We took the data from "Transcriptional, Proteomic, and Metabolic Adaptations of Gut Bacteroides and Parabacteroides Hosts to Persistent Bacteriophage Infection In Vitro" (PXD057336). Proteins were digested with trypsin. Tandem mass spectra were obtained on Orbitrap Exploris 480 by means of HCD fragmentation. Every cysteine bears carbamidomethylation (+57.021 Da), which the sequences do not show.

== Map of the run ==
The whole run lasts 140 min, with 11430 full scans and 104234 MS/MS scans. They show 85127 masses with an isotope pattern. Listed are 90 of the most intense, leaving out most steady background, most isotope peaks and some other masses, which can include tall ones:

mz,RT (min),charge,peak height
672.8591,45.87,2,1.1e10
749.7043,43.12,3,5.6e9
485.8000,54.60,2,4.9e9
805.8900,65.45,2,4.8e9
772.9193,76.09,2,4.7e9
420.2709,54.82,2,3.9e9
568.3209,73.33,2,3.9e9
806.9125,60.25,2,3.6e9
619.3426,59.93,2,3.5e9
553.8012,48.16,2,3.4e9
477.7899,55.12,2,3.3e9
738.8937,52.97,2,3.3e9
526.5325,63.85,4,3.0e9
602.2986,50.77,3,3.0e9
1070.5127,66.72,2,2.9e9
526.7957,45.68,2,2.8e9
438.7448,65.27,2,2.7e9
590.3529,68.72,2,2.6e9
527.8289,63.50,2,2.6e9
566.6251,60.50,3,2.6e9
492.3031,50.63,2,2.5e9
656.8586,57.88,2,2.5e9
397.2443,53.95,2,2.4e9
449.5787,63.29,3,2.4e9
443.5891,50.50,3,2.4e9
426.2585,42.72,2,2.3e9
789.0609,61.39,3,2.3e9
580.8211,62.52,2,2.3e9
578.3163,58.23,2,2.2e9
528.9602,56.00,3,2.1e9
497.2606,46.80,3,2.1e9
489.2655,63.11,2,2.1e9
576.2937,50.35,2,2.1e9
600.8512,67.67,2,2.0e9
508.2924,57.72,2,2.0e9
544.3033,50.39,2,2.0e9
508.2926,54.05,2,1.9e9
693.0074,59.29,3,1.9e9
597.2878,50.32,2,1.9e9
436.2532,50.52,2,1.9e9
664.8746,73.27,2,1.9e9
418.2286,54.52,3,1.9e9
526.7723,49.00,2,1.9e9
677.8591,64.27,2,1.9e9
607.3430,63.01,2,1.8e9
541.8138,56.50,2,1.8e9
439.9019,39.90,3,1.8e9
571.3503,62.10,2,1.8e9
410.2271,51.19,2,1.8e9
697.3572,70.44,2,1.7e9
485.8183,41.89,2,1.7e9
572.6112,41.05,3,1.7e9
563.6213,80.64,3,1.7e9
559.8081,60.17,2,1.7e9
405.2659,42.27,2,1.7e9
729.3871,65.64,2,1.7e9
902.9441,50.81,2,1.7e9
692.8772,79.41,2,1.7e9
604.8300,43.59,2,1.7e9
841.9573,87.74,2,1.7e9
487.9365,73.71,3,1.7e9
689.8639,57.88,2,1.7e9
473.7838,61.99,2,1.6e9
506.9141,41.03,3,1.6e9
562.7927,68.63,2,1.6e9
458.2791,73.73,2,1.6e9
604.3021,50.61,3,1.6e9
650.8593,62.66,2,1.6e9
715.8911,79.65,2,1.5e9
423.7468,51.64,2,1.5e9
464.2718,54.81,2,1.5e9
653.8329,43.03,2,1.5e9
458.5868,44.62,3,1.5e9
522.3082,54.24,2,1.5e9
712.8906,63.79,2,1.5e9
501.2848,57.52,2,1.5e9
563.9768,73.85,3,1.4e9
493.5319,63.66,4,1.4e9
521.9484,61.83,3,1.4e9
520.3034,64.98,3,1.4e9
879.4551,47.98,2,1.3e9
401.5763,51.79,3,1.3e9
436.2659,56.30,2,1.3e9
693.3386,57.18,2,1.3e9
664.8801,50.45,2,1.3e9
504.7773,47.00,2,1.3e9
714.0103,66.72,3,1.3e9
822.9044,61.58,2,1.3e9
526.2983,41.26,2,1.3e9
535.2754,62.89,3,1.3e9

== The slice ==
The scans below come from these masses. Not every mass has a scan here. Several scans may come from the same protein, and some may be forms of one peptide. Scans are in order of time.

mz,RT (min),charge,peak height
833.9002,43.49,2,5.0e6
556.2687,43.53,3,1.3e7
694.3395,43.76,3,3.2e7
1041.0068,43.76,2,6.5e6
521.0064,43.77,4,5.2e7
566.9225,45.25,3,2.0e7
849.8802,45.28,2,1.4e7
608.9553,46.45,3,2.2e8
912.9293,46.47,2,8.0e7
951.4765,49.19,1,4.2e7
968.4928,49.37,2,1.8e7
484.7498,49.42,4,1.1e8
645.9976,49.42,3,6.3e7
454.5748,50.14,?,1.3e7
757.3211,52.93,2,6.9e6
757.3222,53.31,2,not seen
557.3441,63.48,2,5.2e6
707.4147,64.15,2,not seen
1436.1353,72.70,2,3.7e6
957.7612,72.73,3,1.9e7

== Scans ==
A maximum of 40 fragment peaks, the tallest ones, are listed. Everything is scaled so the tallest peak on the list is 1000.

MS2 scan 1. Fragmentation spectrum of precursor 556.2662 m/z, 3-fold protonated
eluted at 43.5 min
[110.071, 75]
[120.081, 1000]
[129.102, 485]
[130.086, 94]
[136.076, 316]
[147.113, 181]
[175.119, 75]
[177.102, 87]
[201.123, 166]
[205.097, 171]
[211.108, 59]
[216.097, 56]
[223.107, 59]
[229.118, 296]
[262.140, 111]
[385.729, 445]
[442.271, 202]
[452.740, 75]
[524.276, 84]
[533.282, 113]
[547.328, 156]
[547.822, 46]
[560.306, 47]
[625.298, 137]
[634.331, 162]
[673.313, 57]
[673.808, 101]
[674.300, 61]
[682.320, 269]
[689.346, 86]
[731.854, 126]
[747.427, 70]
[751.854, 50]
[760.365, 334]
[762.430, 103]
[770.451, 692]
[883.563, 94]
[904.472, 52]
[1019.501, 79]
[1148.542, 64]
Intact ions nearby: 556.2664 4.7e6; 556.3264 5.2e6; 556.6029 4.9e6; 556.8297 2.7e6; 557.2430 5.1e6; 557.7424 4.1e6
Match: FGVNTEDSKEANIDK
Conf.: 99%
Also possible: none
Protein: DNA gyrase subunit B (gyrB, A0A3E4KPK4, Bacteroides intestinalis)
Annotated peaks: 120.081 = immonium F, 129.102 = y1-H2O, 130.086 = y1-NH3, 147.113 = y1, 177.102 = a2, 201.123 = internal ID-CO, 205.097 = b2, 216.097 = internal NT, 229.118 = internal ID, 262.140 = y2, 452.740 = y8++, 560.306 = y5, 625.298 = y11++, 673.313 = y12-H2O++, 673.808 = y12-NH3++, 682.320 = y12++, 689.346 = y6, 731.854 = y13++, 760.365 = y14++, 904.472 = y8, 1019.501 = y9, 1148.542 = y10

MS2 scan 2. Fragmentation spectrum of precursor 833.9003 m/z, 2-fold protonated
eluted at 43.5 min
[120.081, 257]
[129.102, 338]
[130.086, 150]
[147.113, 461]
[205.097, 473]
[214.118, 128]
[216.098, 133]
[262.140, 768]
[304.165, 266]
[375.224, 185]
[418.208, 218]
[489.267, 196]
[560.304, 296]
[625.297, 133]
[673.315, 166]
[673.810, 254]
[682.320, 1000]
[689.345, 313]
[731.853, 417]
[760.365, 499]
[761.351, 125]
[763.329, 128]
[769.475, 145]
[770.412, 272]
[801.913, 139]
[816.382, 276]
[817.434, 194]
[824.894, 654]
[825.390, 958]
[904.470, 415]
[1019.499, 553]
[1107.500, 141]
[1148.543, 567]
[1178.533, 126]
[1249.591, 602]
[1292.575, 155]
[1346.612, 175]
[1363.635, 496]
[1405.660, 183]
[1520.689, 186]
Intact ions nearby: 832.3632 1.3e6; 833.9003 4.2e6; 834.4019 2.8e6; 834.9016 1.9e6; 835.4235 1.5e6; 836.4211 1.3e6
The same neutral mass as scan 1, at another charge and at about the same time. Recurring here: scan 1's y6, y8, y9, y10, y11++, y12++, y13++ and y14++.
Match: FGVNTEDSKEANIDK
Conf.: 99%
Also possible: none
Protein: DNA gyrase subunit B (gyrB, A0A3E4KPK4, Bacteroides intestinalis)
Annotated peaks: 120.081 = immonium F, 129.102 = y1-H2O, 130.086 = y1-NH3, 147.113 = y1, 205.097 = b2, 214.118 = internal VN, 216.098 = internal NT, 262.140 = y2, 304.165 = b3, 375.224 = y3, 418.208 = b4, 489.267 = y4, 560.304 = y5, 625.297 = y11++, 673.315 = y12-H2O++, 673.810 = y12-NH3++, 682.320 = y12++, 689.345 = y6, 731.853 = y13++, 760.365 = y14++, 763.329 = b7, 817.434 = y7, 824.894 = parent-H2O++, 825.390 = parent-NH3++, 904.470 = y8, 1019.499 = y9, 1107.500 = b10, 1148.543 = y10, 1178.533 = b11, 1249.591 = y11, 1292.575 = b12, 1346.612 = y12-NH3, 1363.635 = y12, 1405.660 = b13, 1520.689 = b14

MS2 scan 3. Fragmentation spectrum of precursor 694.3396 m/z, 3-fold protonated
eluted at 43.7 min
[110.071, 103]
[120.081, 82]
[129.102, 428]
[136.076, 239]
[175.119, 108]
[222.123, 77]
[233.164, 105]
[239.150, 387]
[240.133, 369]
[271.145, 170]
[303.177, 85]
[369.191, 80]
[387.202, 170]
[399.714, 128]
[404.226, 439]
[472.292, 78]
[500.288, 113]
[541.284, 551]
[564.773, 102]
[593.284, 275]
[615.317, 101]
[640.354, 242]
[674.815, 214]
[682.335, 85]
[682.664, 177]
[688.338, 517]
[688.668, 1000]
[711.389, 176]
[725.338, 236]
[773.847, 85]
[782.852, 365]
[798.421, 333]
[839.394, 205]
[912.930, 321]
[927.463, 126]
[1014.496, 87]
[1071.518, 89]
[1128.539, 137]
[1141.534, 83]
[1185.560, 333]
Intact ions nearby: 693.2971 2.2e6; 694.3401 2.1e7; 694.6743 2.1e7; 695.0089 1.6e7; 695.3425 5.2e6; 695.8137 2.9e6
Match: QKFIDTYGGGSESAVHTQR
Conf.: 99%
Also possible: none
Protein: DNA gyrase subunit B (gyrB, A0A3E4KPK4, Bacteroides intestinalis)
Annotated peaks: 110.071 = immonium H, 120.081 = b2-H2O++, 136.076 = immonium Y, 175.119 = y1, 239.150 = b2-H2O, 240.133 = b2-NH3, 271.145 = y4++, 303.177 = y2, 387.202 = b3-NH3, 399.714 = y7++, 404.226 = b3, 500.288 = b4-NH3, 541.284 = y4, 564.773 = y11++, 593.284 = y12++, 615.317 = b5-NH3, 640.354 = y5, 674.815 = y13++, 688.338 = parent-H2O+++, 688.668 = parent-NH3+++, 711.389 = y6, 725.338 = y14++, 773.847 = y15-H2O++, 782.852 = y15++, 798.421 = y7, 839.394 = b16++, 912.930 = y17++, 927.463 = y8, 1014.496 = y9, 1071.518 = y10, 1128.539 = y11, 1185.560 = y12

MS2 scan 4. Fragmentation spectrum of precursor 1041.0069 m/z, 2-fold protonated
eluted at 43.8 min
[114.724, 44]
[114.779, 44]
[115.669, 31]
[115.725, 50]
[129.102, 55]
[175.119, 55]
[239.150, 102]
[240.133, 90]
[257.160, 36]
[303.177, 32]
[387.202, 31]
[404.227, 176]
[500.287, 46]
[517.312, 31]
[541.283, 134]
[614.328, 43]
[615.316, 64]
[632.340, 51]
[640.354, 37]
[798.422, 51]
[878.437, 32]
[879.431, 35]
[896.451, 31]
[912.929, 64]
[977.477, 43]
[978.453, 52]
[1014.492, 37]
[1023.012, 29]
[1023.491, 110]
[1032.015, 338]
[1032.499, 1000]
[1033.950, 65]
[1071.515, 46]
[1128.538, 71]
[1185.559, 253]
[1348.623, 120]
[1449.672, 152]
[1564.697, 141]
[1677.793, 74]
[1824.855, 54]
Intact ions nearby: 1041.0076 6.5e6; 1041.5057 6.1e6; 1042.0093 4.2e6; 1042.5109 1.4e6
The same neutral mass as scan 3, at another charge and at about the same time. Shared peaks include scan 3's y4, y5, y7, y9, y10, y11, y12 and y17++.
Match: QKFIDTYGGGSESAVHTQR
Conf.: 99%
Also possible: none
Protein: DNA gyrase subunit B (gyrB, A0A3E4KPK4, Bacteroides intestinalis)
Annotated peaks: 175.119 = y1, 239.150 = b2-H2O, 240.133 = b2-NH3, 257.160 = b2, 303.177 = y2, 387.202 = b3-NH3, 404.227 = b3, 500.287 = b4-NH3, 517.312 = b4, 541.283 = y4, 614.328 = b5-H2O, 615.316 = b5-NH3, 632.340 = b5, 640.354 = y5, 798.422 = y7, 878.437 = b7-H2O, 879.431 = b7-NH3, 896.451 = b7, 912.929 = y17++, 1014.492 = y9, 1032.499 = parent-NH3++, 1071.515 = y10, 1128.538 = y11, 1185.559 = y12, 1348.623 = y13, 1449.672 = y14, 1564.697 = y15, 1677.793 = b16, 1824.855 = y17

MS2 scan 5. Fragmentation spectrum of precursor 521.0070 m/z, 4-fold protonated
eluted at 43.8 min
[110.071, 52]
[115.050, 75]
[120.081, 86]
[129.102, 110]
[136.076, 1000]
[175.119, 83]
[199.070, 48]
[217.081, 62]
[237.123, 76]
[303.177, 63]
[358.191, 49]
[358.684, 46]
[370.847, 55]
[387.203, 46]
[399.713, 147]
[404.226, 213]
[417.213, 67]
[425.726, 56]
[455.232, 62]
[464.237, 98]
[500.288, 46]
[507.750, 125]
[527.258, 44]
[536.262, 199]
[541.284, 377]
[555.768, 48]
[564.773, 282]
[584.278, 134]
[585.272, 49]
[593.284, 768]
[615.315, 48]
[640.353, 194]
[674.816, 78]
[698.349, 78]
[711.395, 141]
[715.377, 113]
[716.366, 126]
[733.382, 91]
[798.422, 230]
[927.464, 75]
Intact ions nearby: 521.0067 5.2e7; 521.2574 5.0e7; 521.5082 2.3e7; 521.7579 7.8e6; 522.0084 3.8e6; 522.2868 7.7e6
Same neutral mass as scan 4, in a different charge state and at about the same time. The peaks in common include scan 4's b3, y1, y2, y4, y5 and y7.
Match: QKFIDTYGGGSESAVHTQR
Conf.: 99%
Also possible: none
Protein: DNA gyrase subunit B (gyrB, A0A3E4KPK4, Bacteroides intestinalis)
Annotated peaks: 110.071 = immonium H, 115.050 = internal GG, 120.081 = b2-H2O++, 136.076 = immonium Y, 175.119 = y1, 199.070 = internal DT-H2O, 217.081 = internal DT, 303.177 = y2, 358.191 = b6-H2O++, 358.684 = b6-NH3++, 387.203 = b3-NH3, 399.713 = y7++, 404.226 = b3, 455.232 = y8-H2O++, 464.237 = y8++, 500.288 = b4-NH3, 507.750 = y9++, 527.258 = y10-H2O++, 536.262 = y10++, 541.284 = y4, 555.768 = y11-H2O++, 564.773 = y11++, 584.278 = y12-H2O++, 593.284 = y12++, 615.315 = b5-NH3, 640.353 = y5, 674.816 = y13++, 711.395 = y6, 715.377 = b6-H2O, 716.366 = b6-NH3, 733.382 = b6, 798.422 = y7, 927.464 = y8

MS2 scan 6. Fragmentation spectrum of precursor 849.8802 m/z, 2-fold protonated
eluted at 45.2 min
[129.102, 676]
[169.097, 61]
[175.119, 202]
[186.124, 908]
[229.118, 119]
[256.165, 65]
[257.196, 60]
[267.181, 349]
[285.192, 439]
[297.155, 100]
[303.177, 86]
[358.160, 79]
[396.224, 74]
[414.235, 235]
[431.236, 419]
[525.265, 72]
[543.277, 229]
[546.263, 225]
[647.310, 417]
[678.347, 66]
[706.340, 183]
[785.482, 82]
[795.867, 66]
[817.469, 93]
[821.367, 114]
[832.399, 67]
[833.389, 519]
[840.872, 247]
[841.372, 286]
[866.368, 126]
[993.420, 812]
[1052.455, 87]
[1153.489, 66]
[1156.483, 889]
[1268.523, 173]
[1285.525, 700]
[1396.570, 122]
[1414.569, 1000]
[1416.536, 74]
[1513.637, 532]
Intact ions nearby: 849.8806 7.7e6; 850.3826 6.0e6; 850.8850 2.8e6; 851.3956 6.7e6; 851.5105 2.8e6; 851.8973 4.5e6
Match: GKVEEYCWTDQQR
Conf.: 99%
Also possible: none
Protein: DNA gyrase subunit B (gyrB, A0A3E4KPK4, Bacteroides intestinalis)
Annotated peaks: 169.097 = b2-NH3, 175.119 = y1, 186.124 = b2, 229.118 = internal VE, 257.196 = a3, 267.181 = b3-H2O, 285.192 = b3, 303.177 = y2, 358.160 = internal VEE, 396.224 = b4-H2O, 414.235 = b4, 431.236 = y3, 525.265 = b5-H2O, 543.277 = b5, 546.263 = y4, 647.310 = y5, 678.347 = a6, 706.340 = b6, 821.367 = y12++, 833.389 = y6, 840.872 = parent-H2O++, 841.372 = parent-NH3++, 866.368 = b7, 993.420 = y7, 1052.455 = b8, 1153.489 = b9, 1156.483 = y8, 1268.523 = b10, 1285.525 = y9, 1396.570 = b11, 1414.569 = y10, 1513.637 = y11

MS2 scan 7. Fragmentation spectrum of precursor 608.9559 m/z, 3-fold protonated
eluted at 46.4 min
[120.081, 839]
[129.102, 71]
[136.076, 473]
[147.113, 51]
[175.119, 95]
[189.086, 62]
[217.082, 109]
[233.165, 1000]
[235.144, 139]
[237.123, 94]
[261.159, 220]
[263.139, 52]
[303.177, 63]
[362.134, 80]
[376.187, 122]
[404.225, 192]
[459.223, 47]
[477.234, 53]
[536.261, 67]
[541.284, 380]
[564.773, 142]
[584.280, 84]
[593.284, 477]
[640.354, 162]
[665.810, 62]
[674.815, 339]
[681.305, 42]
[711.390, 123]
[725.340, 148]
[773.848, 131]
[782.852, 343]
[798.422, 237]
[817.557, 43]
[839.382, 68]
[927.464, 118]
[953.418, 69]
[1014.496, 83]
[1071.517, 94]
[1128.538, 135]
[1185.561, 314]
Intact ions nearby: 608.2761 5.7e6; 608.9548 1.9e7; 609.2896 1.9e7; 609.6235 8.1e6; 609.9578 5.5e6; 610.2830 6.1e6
Against scan 3, this peptide measures about 256.15 Da lighter. The peaks in common include that scan's y10, y11, y11++, y12, y12++, y13++, y14++ and y15++.
Match: FIDTYGGGSESAVHTQR
Conf.: 99%
Also possible: none
Protein: DNA gyrase subunit B (gyrB, A0A3E4KPK4, Bacteroides intestinalis)
Annotated peaks: 120.081 = immonium F, 136.076 = immonium Y, 175.119 = y1, 189.086 = internal DT-CO, 217.082 = internal DT, 233.165 = a2, 261.159 = b2, 303.177 = y2, 376.187 = b3, 404.225 = y3, 459.223 = b4-H2O, 477.234 = b4, 536.261 = y10++, 541.284 = y4, 564.773 = y11++, 584.280 = y12-H2O++, 593.284 = y12++, 640.354 = y5, 665.810 = y13-H2O++, 674.815 = y13++, 711.390 = y6, 725.340 = y14++, 773.848 = y15-H2O++, 782.852 = y15++, 798.422 = y7, 927.464 = y8, 1014.496 = y9, 1071.517 = y10, 1128.538 = y11, 1185.561 = y12

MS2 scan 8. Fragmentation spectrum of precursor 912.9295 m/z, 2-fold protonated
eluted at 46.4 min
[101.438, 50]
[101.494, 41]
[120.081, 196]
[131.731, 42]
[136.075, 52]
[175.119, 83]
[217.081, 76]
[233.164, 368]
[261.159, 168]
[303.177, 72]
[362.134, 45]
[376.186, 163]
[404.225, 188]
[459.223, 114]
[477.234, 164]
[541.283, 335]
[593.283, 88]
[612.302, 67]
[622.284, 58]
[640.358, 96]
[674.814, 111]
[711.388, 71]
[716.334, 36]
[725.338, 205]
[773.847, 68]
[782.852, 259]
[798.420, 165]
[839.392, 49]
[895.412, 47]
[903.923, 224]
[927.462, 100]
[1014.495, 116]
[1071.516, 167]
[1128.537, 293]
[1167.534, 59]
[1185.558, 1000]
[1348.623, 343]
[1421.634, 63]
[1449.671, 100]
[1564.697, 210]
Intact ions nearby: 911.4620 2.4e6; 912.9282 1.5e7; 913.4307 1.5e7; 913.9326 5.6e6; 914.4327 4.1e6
Same neutral mass as scan 7, at another charge and at about the same time. Recurring here: that scan's y9, y10, y11, y12, y12++, y13++, y14++ and y15++.
Match: FIDTYGGGSESAVHTQR
Conf.: 99%
Also possible: none
Protein: DNA gyrase subunit B (gyrB, A0A3E4KPK4, Bacteroides intestinalis)
Annotated peaks: 120.081 = immonium F, 136.075 = immonium Y, 175.119 = y1, 217.081 = internal DT, 233.164 = a2, 261.159 = b2, 303.177 = y2, 376.186 = b3, 404.225 = y3, 459.223 = b4-H2O, 477.234 = b4, 541.283 = y4, 593.283 = y12++, 622.284 = b5-H2O, 674.814 = y13++, 711.388 = y6, 716.334 = y14-H2O++, 725.338 = y14++, 773.847 = y15-H2O++, 782.852 = y15++, 798.420 = y7, 839.392 = y16++, 903.923 = parent-H2O++, 927.462 = y8, 1014.495 = y9, 1071.516 = y10, 1128.537 = y11, 1185.558 = y12, 1348.623 = y13, 1421.634 = b14, 1449.671 = y14, 1564.697 = y15

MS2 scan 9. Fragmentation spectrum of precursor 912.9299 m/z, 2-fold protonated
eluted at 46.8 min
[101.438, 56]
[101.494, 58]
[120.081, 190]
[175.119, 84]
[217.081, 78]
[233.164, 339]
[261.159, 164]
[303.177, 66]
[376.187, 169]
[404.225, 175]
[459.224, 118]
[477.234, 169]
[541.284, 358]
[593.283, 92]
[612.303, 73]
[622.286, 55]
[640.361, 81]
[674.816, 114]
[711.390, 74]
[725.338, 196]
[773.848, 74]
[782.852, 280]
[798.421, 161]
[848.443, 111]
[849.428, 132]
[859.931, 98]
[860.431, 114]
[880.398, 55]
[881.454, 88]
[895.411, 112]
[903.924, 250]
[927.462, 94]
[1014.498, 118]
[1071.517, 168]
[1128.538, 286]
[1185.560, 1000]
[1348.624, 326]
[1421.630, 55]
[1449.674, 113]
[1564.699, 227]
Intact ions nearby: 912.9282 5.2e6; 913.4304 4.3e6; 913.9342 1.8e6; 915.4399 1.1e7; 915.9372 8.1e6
The same neutral mass as scan 7, in a different charge state and at about the same time. Recurring here: that scan's y9, y10, y11, y12, y12++, y13++, y14++ and y15++.
Match: FIDTYGGGSESAVHTQR
Conf.: 99%
Also possible: none
Protein: DNA gyrase subunit B (gyrB, A0A3E4KPK4, Bacteroides intestinalis)
Annotated peaks: 120.081 = immonium F, 175.119 = y1, 217.081 = internal DT, 233.164 = a2, 261.159 = b2, 303.177 = y2, 376.187 = b3, 404.225 = y3, 459.224 = b4-H2O, 477.234 = b4, 541.284 = y4, 593.283 = y12++, 622.286 = b5-H2O, 674.816 = y13++, 711.390 = y6, 725.338 = y14++, 773.848 = y15-H2O++, 782.852 = y15++, 798.421 = y7, 903.924 = parent-H2O++, 927.462 = y8, 1014.498 = y9, 1071.517 = y10, 1128.538 = y11, 1185.560 = y12, 1348.624 = y13, 1421.630 = b14, 1449.674 = y14, 1564.699 = y15

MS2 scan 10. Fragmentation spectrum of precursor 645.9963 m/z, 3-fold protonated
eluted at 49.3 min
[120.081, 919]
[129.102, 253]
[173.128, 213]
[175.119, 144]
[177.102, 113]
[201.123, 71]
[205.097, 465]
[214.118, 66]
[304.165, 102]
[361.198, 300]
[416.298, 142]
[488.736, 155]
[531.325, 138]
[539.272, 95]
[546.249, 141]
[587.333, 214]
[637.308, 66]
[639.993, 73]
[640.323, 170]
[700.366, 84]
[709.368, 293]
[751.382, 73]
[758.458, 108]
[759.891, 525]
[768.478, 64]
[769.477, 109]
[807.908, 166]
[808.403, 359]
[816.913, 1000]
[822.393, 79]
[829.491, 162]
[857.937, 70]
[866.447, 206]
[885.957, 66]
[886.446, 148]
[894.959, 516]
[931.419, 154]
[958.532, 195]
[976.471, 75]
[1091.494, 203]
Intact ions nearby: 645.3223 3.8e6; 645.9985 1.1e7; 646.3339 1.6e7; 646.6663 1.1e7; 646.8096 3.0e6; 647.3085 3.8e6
Compared with scan 2, the neutral mass is about 269.18 Da heavier. The peaks in common include scan 2's b2 and b3. Moved by the same mass: scan 2's y1 to 416.298 (y3 here), y2 to 531.325 (y4 here), y4 to 758.458 (y6 here), y5 to 829.491 (y7 here), y6 to 958.532 (y8 here).
Match: FGVNTEDSKEANIDKLR
Conf.: 99%
Also possible: none
Protein: DNA gyrase subunit B (gyrB, A0A3E4KPK4, Bacteroides intestinalis)
Annotated peaks: 120.081 = immonium F, 175.119 = y1, 177.102 = a2, 205.097 = b2, 214.118 = internal VN, 304.165 = b3, 416.298 = y3, 531.325 = y4, 587.333 = y10++, 639.993 = parent-H2O+++, 640.323 = parent-NH3+++, 700.366 = y12-H2O++, 709.368 = y12++, 751.382 = y13-NH3++, 758.458 = y6, 759.891 = y13++, 807.908 = y14-H2O++, 808.403 = y14-NH3++, 816.913 = y14++, 829.491 = y7, 857.937 = y15-NH3++, 866.447 = y15++, 885.957 = y16-H2O++, 886.446 = y16-NH3++, 894.959 = y16++, 958.532 = y8

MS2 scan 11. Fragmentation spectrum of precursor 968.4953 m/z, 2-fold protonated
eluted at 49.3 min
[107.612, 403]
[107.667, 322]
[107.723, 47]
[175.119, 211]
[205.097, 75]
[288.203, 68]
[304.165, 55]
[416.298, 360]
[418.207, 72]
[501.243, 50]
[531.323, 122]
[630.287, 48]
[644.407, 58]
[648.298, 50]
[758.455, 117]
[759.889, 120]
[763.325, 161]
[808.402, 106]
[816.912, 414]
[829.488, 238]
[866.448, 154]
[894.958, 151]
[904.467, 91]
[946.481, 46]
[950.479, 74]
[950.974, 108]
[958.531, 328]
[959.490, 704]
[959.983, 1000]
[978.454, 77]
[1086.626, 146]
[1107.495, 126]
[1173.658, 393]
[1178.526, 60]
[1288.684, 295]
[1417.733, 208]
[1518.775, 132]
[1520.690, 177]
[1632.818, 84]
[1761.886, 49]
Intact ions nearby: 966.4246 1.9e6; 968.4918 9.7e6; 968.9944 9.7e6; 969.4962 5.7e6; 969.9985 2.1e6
The same neutral mass as scan 10, at another charge and at about the same time. Shared peaks include that scan's y4, y6, y7, y8, y13++, y14++, y15++ and y16++.
Match: FGVNTEDSKEANIDKLR
Conf.: 99%
Also possible: none
Protein: DNA gyrase subunit B (gyrB, A0A3E4KPK4, Bacteroides intestinalis)
Annotated peaks: 175.119 = y1, 205.097 = b2, 288.203 = y2, 304.165 = b3, 416.298 = y3, 418.207 = b4, 501.243 = b5-H2O, 531.323 = y4, 630.287 = b6-H2O, 644.407 = y5, 648.298 = b6, 758.455 = y6, 759.889 = y13++, 763.325 = b7, 808.402 = y14-NH3++, 816.912 = y14++, 829.488 = y7, 866.448 = y15++, 894.958 = y16++, 958.531 = y8, 959.490 = parent-H2O++, 959.983 = parent-NH3++, 978.454 = b9, 1086.626 = y9, 1107.495 = b10, 1173.658 = y10, 1178.526 = b11, 1288.684 = y11, 1417.733 = y12, 1518.775 = y13, 1520.690 = b14, 1632.818 = y14

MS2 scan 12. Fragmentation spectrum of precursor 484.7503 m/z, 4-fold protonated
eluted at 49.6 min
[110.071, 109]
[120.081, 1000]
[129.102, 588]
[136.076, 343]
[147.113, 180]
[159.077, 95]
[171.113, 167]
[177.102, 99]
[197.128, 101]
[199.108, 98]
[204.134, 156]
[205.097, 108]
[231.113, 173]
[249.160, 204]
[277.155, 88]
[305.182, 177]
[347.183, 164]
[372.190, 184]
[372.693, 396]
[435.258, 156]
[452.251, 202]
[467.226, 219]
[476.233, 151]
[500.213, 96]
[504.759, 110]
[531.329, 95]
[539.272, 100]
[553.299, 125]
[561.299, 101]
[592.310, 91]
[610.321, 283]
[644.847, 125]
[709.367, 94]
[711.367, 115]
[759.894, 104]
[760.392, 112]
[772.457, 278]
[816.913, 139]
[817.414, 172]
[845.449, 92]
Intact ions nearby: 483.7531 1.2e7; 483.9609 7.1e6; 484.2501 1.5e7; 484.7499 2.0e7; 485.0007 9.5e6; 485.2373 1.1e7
Same neutral mass as scan 11, at another charge and at about the same time. Shared peaks include scan 11's b2, y4, y13++ and y14++.
Match: FGVNTEDSKEANIDKLR
Conf.: 90%
Also possible: none
Protein: DNA gyrase subunit B (gyrB, A0A3E4KPK4, Bacteroides intestinalis)
Annotated peaks: 120.081 = immonium F, 177.102 = a2, 205.097 = b2, 372.190 = internal GVNT, 531.329 = y4, 644.847 = y11++, 709.367 = y12++, 759.894 = y13++, 760.392 = y13++ iso1, 816.913 = y14++, 817.414 = y14++ iso1

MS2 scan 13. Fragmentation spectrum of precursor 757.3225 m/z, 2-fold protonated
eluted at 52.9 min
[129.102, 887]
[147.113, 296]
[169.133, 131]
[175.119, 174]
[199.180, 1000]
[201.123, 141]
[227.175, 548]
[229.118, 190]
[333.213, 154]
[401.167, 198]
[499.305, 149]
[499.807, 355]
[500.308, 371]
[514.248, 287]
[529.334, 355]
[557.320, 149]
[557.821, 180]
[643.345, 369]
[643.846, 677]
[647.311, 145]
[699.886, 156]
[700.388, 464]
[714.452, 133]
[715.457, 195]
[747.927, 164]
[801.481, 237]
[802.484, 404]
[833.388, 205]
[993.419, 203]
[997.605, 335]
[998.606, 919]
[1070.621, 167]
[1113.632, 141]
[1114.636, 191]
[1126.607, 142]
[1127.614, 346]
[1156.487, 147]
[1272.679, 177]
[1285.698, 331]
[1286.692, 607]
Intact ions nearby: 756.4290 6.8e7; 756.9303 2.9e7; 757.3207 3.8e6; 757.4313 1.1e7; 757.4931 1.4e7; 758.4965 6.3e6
Relative to scan 6, the neutral mass is about 185.12 Da lighter. Recurring here: scan 6's y1, y5, y6, y7 and y8. Shifted by that mass: scan 6's b4 to 229.118 (b2 here).
Match: VEEYCWTDQQR
Conf.: 90%
Also possible: none
Protein: DNA gyrase subunit B (gyrB, A0A3E4KPK4, Bacteroides intestinalis)
Annotated peaks: 175.119 = y1, 201.123 = a2, 229.118 = b2, 647.311 = y5, 833.388 = y6, 993.419 = y7, 1156.487 = y8
Apparently also in the isolation window: ILGDDPVSGKPVSVK [z=2] - 147.113 = y1, 227.175 = b2, 333.213 = y3, 514.248 = b5, 529.334 = y5, 714.452 = y7, 801.481 = y8, 997.605 = y10

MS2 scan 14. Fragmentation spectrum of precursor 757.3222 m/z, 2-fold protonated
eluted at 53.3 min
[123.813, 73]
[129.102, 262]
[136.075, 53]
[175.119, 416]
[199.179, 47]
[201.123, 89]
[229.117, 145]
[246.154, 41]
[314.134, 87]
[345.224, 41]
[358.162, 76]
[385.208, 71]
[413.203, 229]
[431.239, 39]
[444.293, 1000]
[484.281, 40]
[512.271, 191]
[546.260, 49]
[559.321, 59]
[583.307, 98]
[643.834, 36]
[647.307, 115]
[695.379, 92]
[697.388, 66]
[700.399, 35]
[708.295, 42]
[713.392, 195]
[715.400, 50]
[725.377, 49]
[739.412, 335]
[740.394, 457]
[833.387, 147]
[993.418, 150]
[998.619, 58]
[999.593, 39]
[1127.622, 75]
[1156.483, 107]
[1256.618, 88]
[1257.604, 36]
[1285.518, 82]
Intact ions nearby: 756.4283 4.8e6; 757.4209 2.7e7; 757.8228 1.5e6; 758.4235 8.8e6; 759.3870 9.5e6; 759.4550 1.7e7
Same precursor as scan 13 and at about the same time. The peaks in common include scan 13's b2, y1, y5, y6, y7 and y8.
Match: VEEYCWTDQQR
Conf.: 99%
Also possible: none
Protein: DNA gyrase subunit B (gyrB, A0A3E4KPK4, Bacteroides intestinalis)
Annotated peaks: 136.075 = immonium Y, 175.119 = y1, 201.123 = a2, 229.117 = b2, 358.162 = b3, 431.239 = y3, 546.260 = y4, 647.307 = y5, 833.387 = y6, 993.418 = y7, 1156.483 = y8, 1285.518 = y9

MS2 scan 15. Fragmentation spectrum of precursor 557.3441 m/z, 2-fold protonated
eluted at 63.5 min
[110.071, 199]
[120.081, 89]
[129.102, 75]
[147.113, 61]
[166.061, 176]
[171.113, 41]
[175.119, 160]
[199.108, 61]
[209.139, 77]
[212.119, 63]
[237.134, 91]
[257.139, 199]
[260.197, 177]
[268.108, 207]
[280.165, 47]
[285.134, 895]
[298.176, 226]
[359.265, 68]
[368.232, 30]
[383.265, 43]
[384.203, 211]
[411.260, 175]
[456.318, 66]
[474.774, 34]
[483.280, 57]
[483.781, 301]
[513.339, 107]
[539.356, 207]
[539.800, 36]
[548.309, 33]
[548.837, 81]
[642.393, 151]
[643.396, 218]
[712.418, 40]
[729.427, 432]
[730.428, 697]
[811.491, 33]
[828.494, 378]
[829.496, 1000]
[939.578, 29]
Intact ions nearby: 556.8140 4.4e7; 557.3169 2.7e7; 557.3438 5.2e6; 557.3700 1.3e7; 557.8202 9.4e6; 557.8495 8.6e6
Match: RFQAILPLR
Conf.: 75%
Also possible: anything else (prob. 25%)
Protein: DNA gyrase subunit B (gyrB, A0A3E4KPK4, Bacteroides intestinalis), if the peptide is right
Annotated peaks: 120.081 = immonium F, 175.119 = y1, 368.232 = y3-NH3, 548.837 = parent-NH3++, 712.418 = b6-NH3, 729.427 = b6, 939.578 = b8

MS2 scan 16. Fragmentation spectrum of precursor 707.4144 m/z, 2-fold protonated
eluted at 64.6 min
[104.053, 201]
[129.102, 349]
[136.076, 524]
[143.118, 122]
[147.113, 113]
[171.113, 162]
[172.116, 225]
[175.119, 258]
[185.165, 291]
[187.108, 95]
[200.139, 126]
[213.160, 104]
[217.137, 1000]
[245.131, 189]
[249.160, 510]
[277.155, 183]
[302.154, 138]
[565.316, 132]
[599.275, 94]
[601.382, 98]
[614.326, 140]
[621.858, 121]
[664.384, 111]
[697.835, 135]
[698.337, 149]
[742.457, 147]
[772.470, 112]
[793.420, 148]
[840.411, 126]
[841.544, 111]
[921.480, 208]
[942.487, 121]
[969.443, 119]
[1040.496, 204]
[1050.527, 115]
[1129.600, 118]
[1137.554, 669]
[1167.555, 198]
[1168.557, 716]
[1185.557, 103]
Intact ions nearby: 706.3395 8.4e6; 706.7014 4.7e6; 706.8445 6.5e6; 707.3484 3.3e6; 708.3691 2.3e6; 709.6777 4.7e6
Match: MVVDKVILAAQAR
Conf.: 60%
Also possible: anything else (prob. 40%)
Protein: DNA gyrase subunit B (gyrB, A0A3E4KPK4, Bacteroides intestinalis), if the peptide is right
Annotated peaks: 104.053 = immonium M, 175.119 = y1, 742.457 = y7
Apparently also in the isolation window: YLSEQEVNYLR [z=2] - 277.155 = b2, 793.420 = y6, 921.480 = y7, 1050.527 = y8, 1137.554 = y9

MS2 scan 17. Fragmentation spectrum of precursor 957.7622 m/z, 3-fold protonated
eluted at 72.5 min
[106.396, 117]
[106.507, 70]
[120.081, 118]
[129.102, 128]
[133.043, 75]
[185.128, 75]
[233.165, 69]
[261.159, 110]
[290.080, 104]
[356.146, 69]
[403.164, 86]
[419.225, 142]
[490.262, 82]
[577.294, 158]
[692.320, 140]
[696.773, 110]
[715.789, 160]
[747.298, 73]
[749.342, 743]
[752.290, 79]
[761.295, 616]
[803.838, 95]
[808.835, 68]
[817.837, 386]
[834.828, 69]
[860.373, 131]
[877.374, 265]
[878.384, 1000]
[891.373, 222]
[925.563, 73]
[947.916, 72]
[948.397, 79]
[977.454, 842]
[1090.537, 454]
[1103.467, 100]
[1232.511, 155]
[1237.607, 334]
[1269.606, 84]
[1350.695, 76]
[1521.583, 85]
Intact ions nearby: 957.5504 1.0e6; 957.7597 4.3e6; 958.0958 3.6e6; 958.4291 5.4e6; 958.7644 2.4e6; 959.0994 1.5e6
Match: LADCSSKDPEECELFLVEGDSAGGSAK
Conf.: 99%
Also possible: none
Protein: DNA gyrase subunit B (gyrB, A0A3E4KPK4, Bacteroides intestinalis)
Annotated peaks: 120.081 = immonium F, 129.102 = y1-H2O, 133.043 = immonium C(cam), 185.128 = b2, 233.165 = internal LF-CO, 261.159 = internal LF, 290.080 = internal EC, 356.146 = internal PEE, 403.164 = internal CEL, 419.225 = y5, 490.262 = y6, 577.294 = y7, 692.320 = y8, 696.773 = b12++, 749.342 = y9, 752.290 = b13-H2O++, 761.295 = b13++, 808.835 = b14-H2O++, 817.837 = b14++, 860.373 = y10-H2O, 877.374 = b8, 878.384 = y10, 891.373 = b15++, 947.916 = b16++, 977.454 = y11, 1090.537 = y12, 1103.467 = b10, 1232.511 = b11, 1237.607 = y13, 1350.695 = y14, 1521.583 = b13

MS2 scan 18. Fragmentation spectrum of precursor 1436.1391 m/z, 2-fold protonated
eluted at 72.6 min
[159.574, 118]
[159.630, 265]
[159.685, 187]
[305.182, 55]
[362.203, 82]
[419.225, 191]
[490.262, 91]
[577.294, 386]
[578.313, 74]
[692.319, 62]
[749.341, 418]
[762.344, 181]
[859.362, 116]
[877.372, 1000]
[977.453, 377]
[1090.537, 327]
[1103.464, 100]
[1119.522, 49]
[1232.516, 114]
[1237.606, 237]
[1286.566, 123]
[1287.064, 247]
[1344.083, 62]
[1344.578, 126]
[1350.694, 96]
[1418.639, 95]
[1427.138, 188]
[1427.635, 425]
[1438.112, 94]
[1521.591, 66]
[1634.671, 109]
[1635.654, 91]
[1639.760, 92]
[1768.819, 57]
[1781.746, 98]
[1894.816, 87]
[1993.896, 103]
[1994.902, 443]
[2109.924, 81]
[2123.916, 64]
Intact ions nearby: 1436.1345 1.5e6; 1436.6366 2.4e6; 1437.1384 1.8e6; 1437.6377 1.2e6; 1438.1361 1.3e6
Same neutral mass as scan 17, at another charge and at about the same time. The peaks in common include scan 17's y6, y7, y8, y9, y11, y12, y13 and y14.
Match: LADCSSKDPEECELFLVEGDSAGGSAK
Conf.: 99%
Also possible: none
Protein: DNA gyrase subunit B (gyrB, A0A3E4KPK4, Bacteroides intestinalis)
Annotated peaks: 305.182 = y3, 362.203 = y4, 419.225 = y5, 490.262 = y6, 577.294 = y7, 692.319 = y8, 749.341 = y9, 762.344 = b7, 859.362 = b8-H2O, 877.372 = b8, 977.453 = y11, 1090.537 = y12, 1103.464 = b10, 1119.522 = y21++, 1232.516 = b11, 1237.606 = y13, 1286.566 = y24++, 1287.064 = y24++ iso1, 1344.083 = y25++, 1344.578 = y25++ iso1, 1350.694 = y14, 1427.138 = parent-H2O++, 1427.635 = parent-NH3++, 1521.591 = b13, 1634.671 = b14, 1639.760 = y16, 1768.819 = y17, 1781.746 = b15, 1894.816 = b16, 1993.896 = b17, 1994.902 = y19, 2109.924 = y20

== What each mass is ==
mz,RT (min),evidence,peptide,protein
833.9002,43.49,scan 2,FGVNTEDSKEANIDK,gyrB
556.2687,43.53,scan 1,FGVNTEDSKEANIDK,gyrB
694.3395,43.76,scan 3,QKFIDTYGGGSESAVHTQR,gyrB
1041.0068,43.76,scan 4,QKFIDTYGGGSESAVHTQR,gyrB
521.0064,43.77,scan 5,QKFIDTYGGGSESAVHTQR,gyrB
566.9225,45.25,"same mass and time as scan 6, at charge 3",GKVEEYCWTDQQR,gyrB
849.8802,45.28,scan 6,GKVEEYCWTDQQR,gyrB
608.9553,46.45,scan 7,FIDTYGGGSESAVHTQR,gyrB
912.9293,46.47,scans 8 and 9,FIDTYGGGSESAVHTQR,gyrB
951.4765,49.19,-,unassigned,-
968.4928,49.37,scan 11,FGVNTEDSKEANIDKLR,gyrB
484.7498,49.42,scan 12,FGVNTEDSKEANIDKLR,gyrB
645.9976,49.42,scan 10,FGVNTEDSKEANIDKLR,gyrB
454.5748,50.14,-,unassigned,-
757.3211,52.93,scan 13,VEEYCWTDQQR,gyrB
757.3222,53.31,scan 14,VEEYCWTDQQR,gyrB
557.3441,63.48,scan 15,RFQAILPLR (uncertain),"gyrB, if the peptide is right"
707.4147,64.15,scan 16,MVVDKVILAAQAR (uncertain),"gyrB, if the peptide is right"
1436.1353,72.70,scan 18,LADCSSKDPEECELFLVEGDSAGGSAK,gyrB
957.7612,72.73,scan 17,LADCSSKDPEECELFLVEGDSAGGSAK,gyrB

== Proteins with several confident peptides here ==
- Scans 1, 2, 3, 4, 5, 6, 7, 8, 9, 10, 11, 12, 13, 14, 17 and 18: 7 peptides of DNA gyrase subunit B (gyrB, A0A3E4KPK4, Bacteroides intestinalis). These scans cover residues 419-445, 490-506 and 557-588 of its 653 residues. Scans 15 and 16 may belong here too.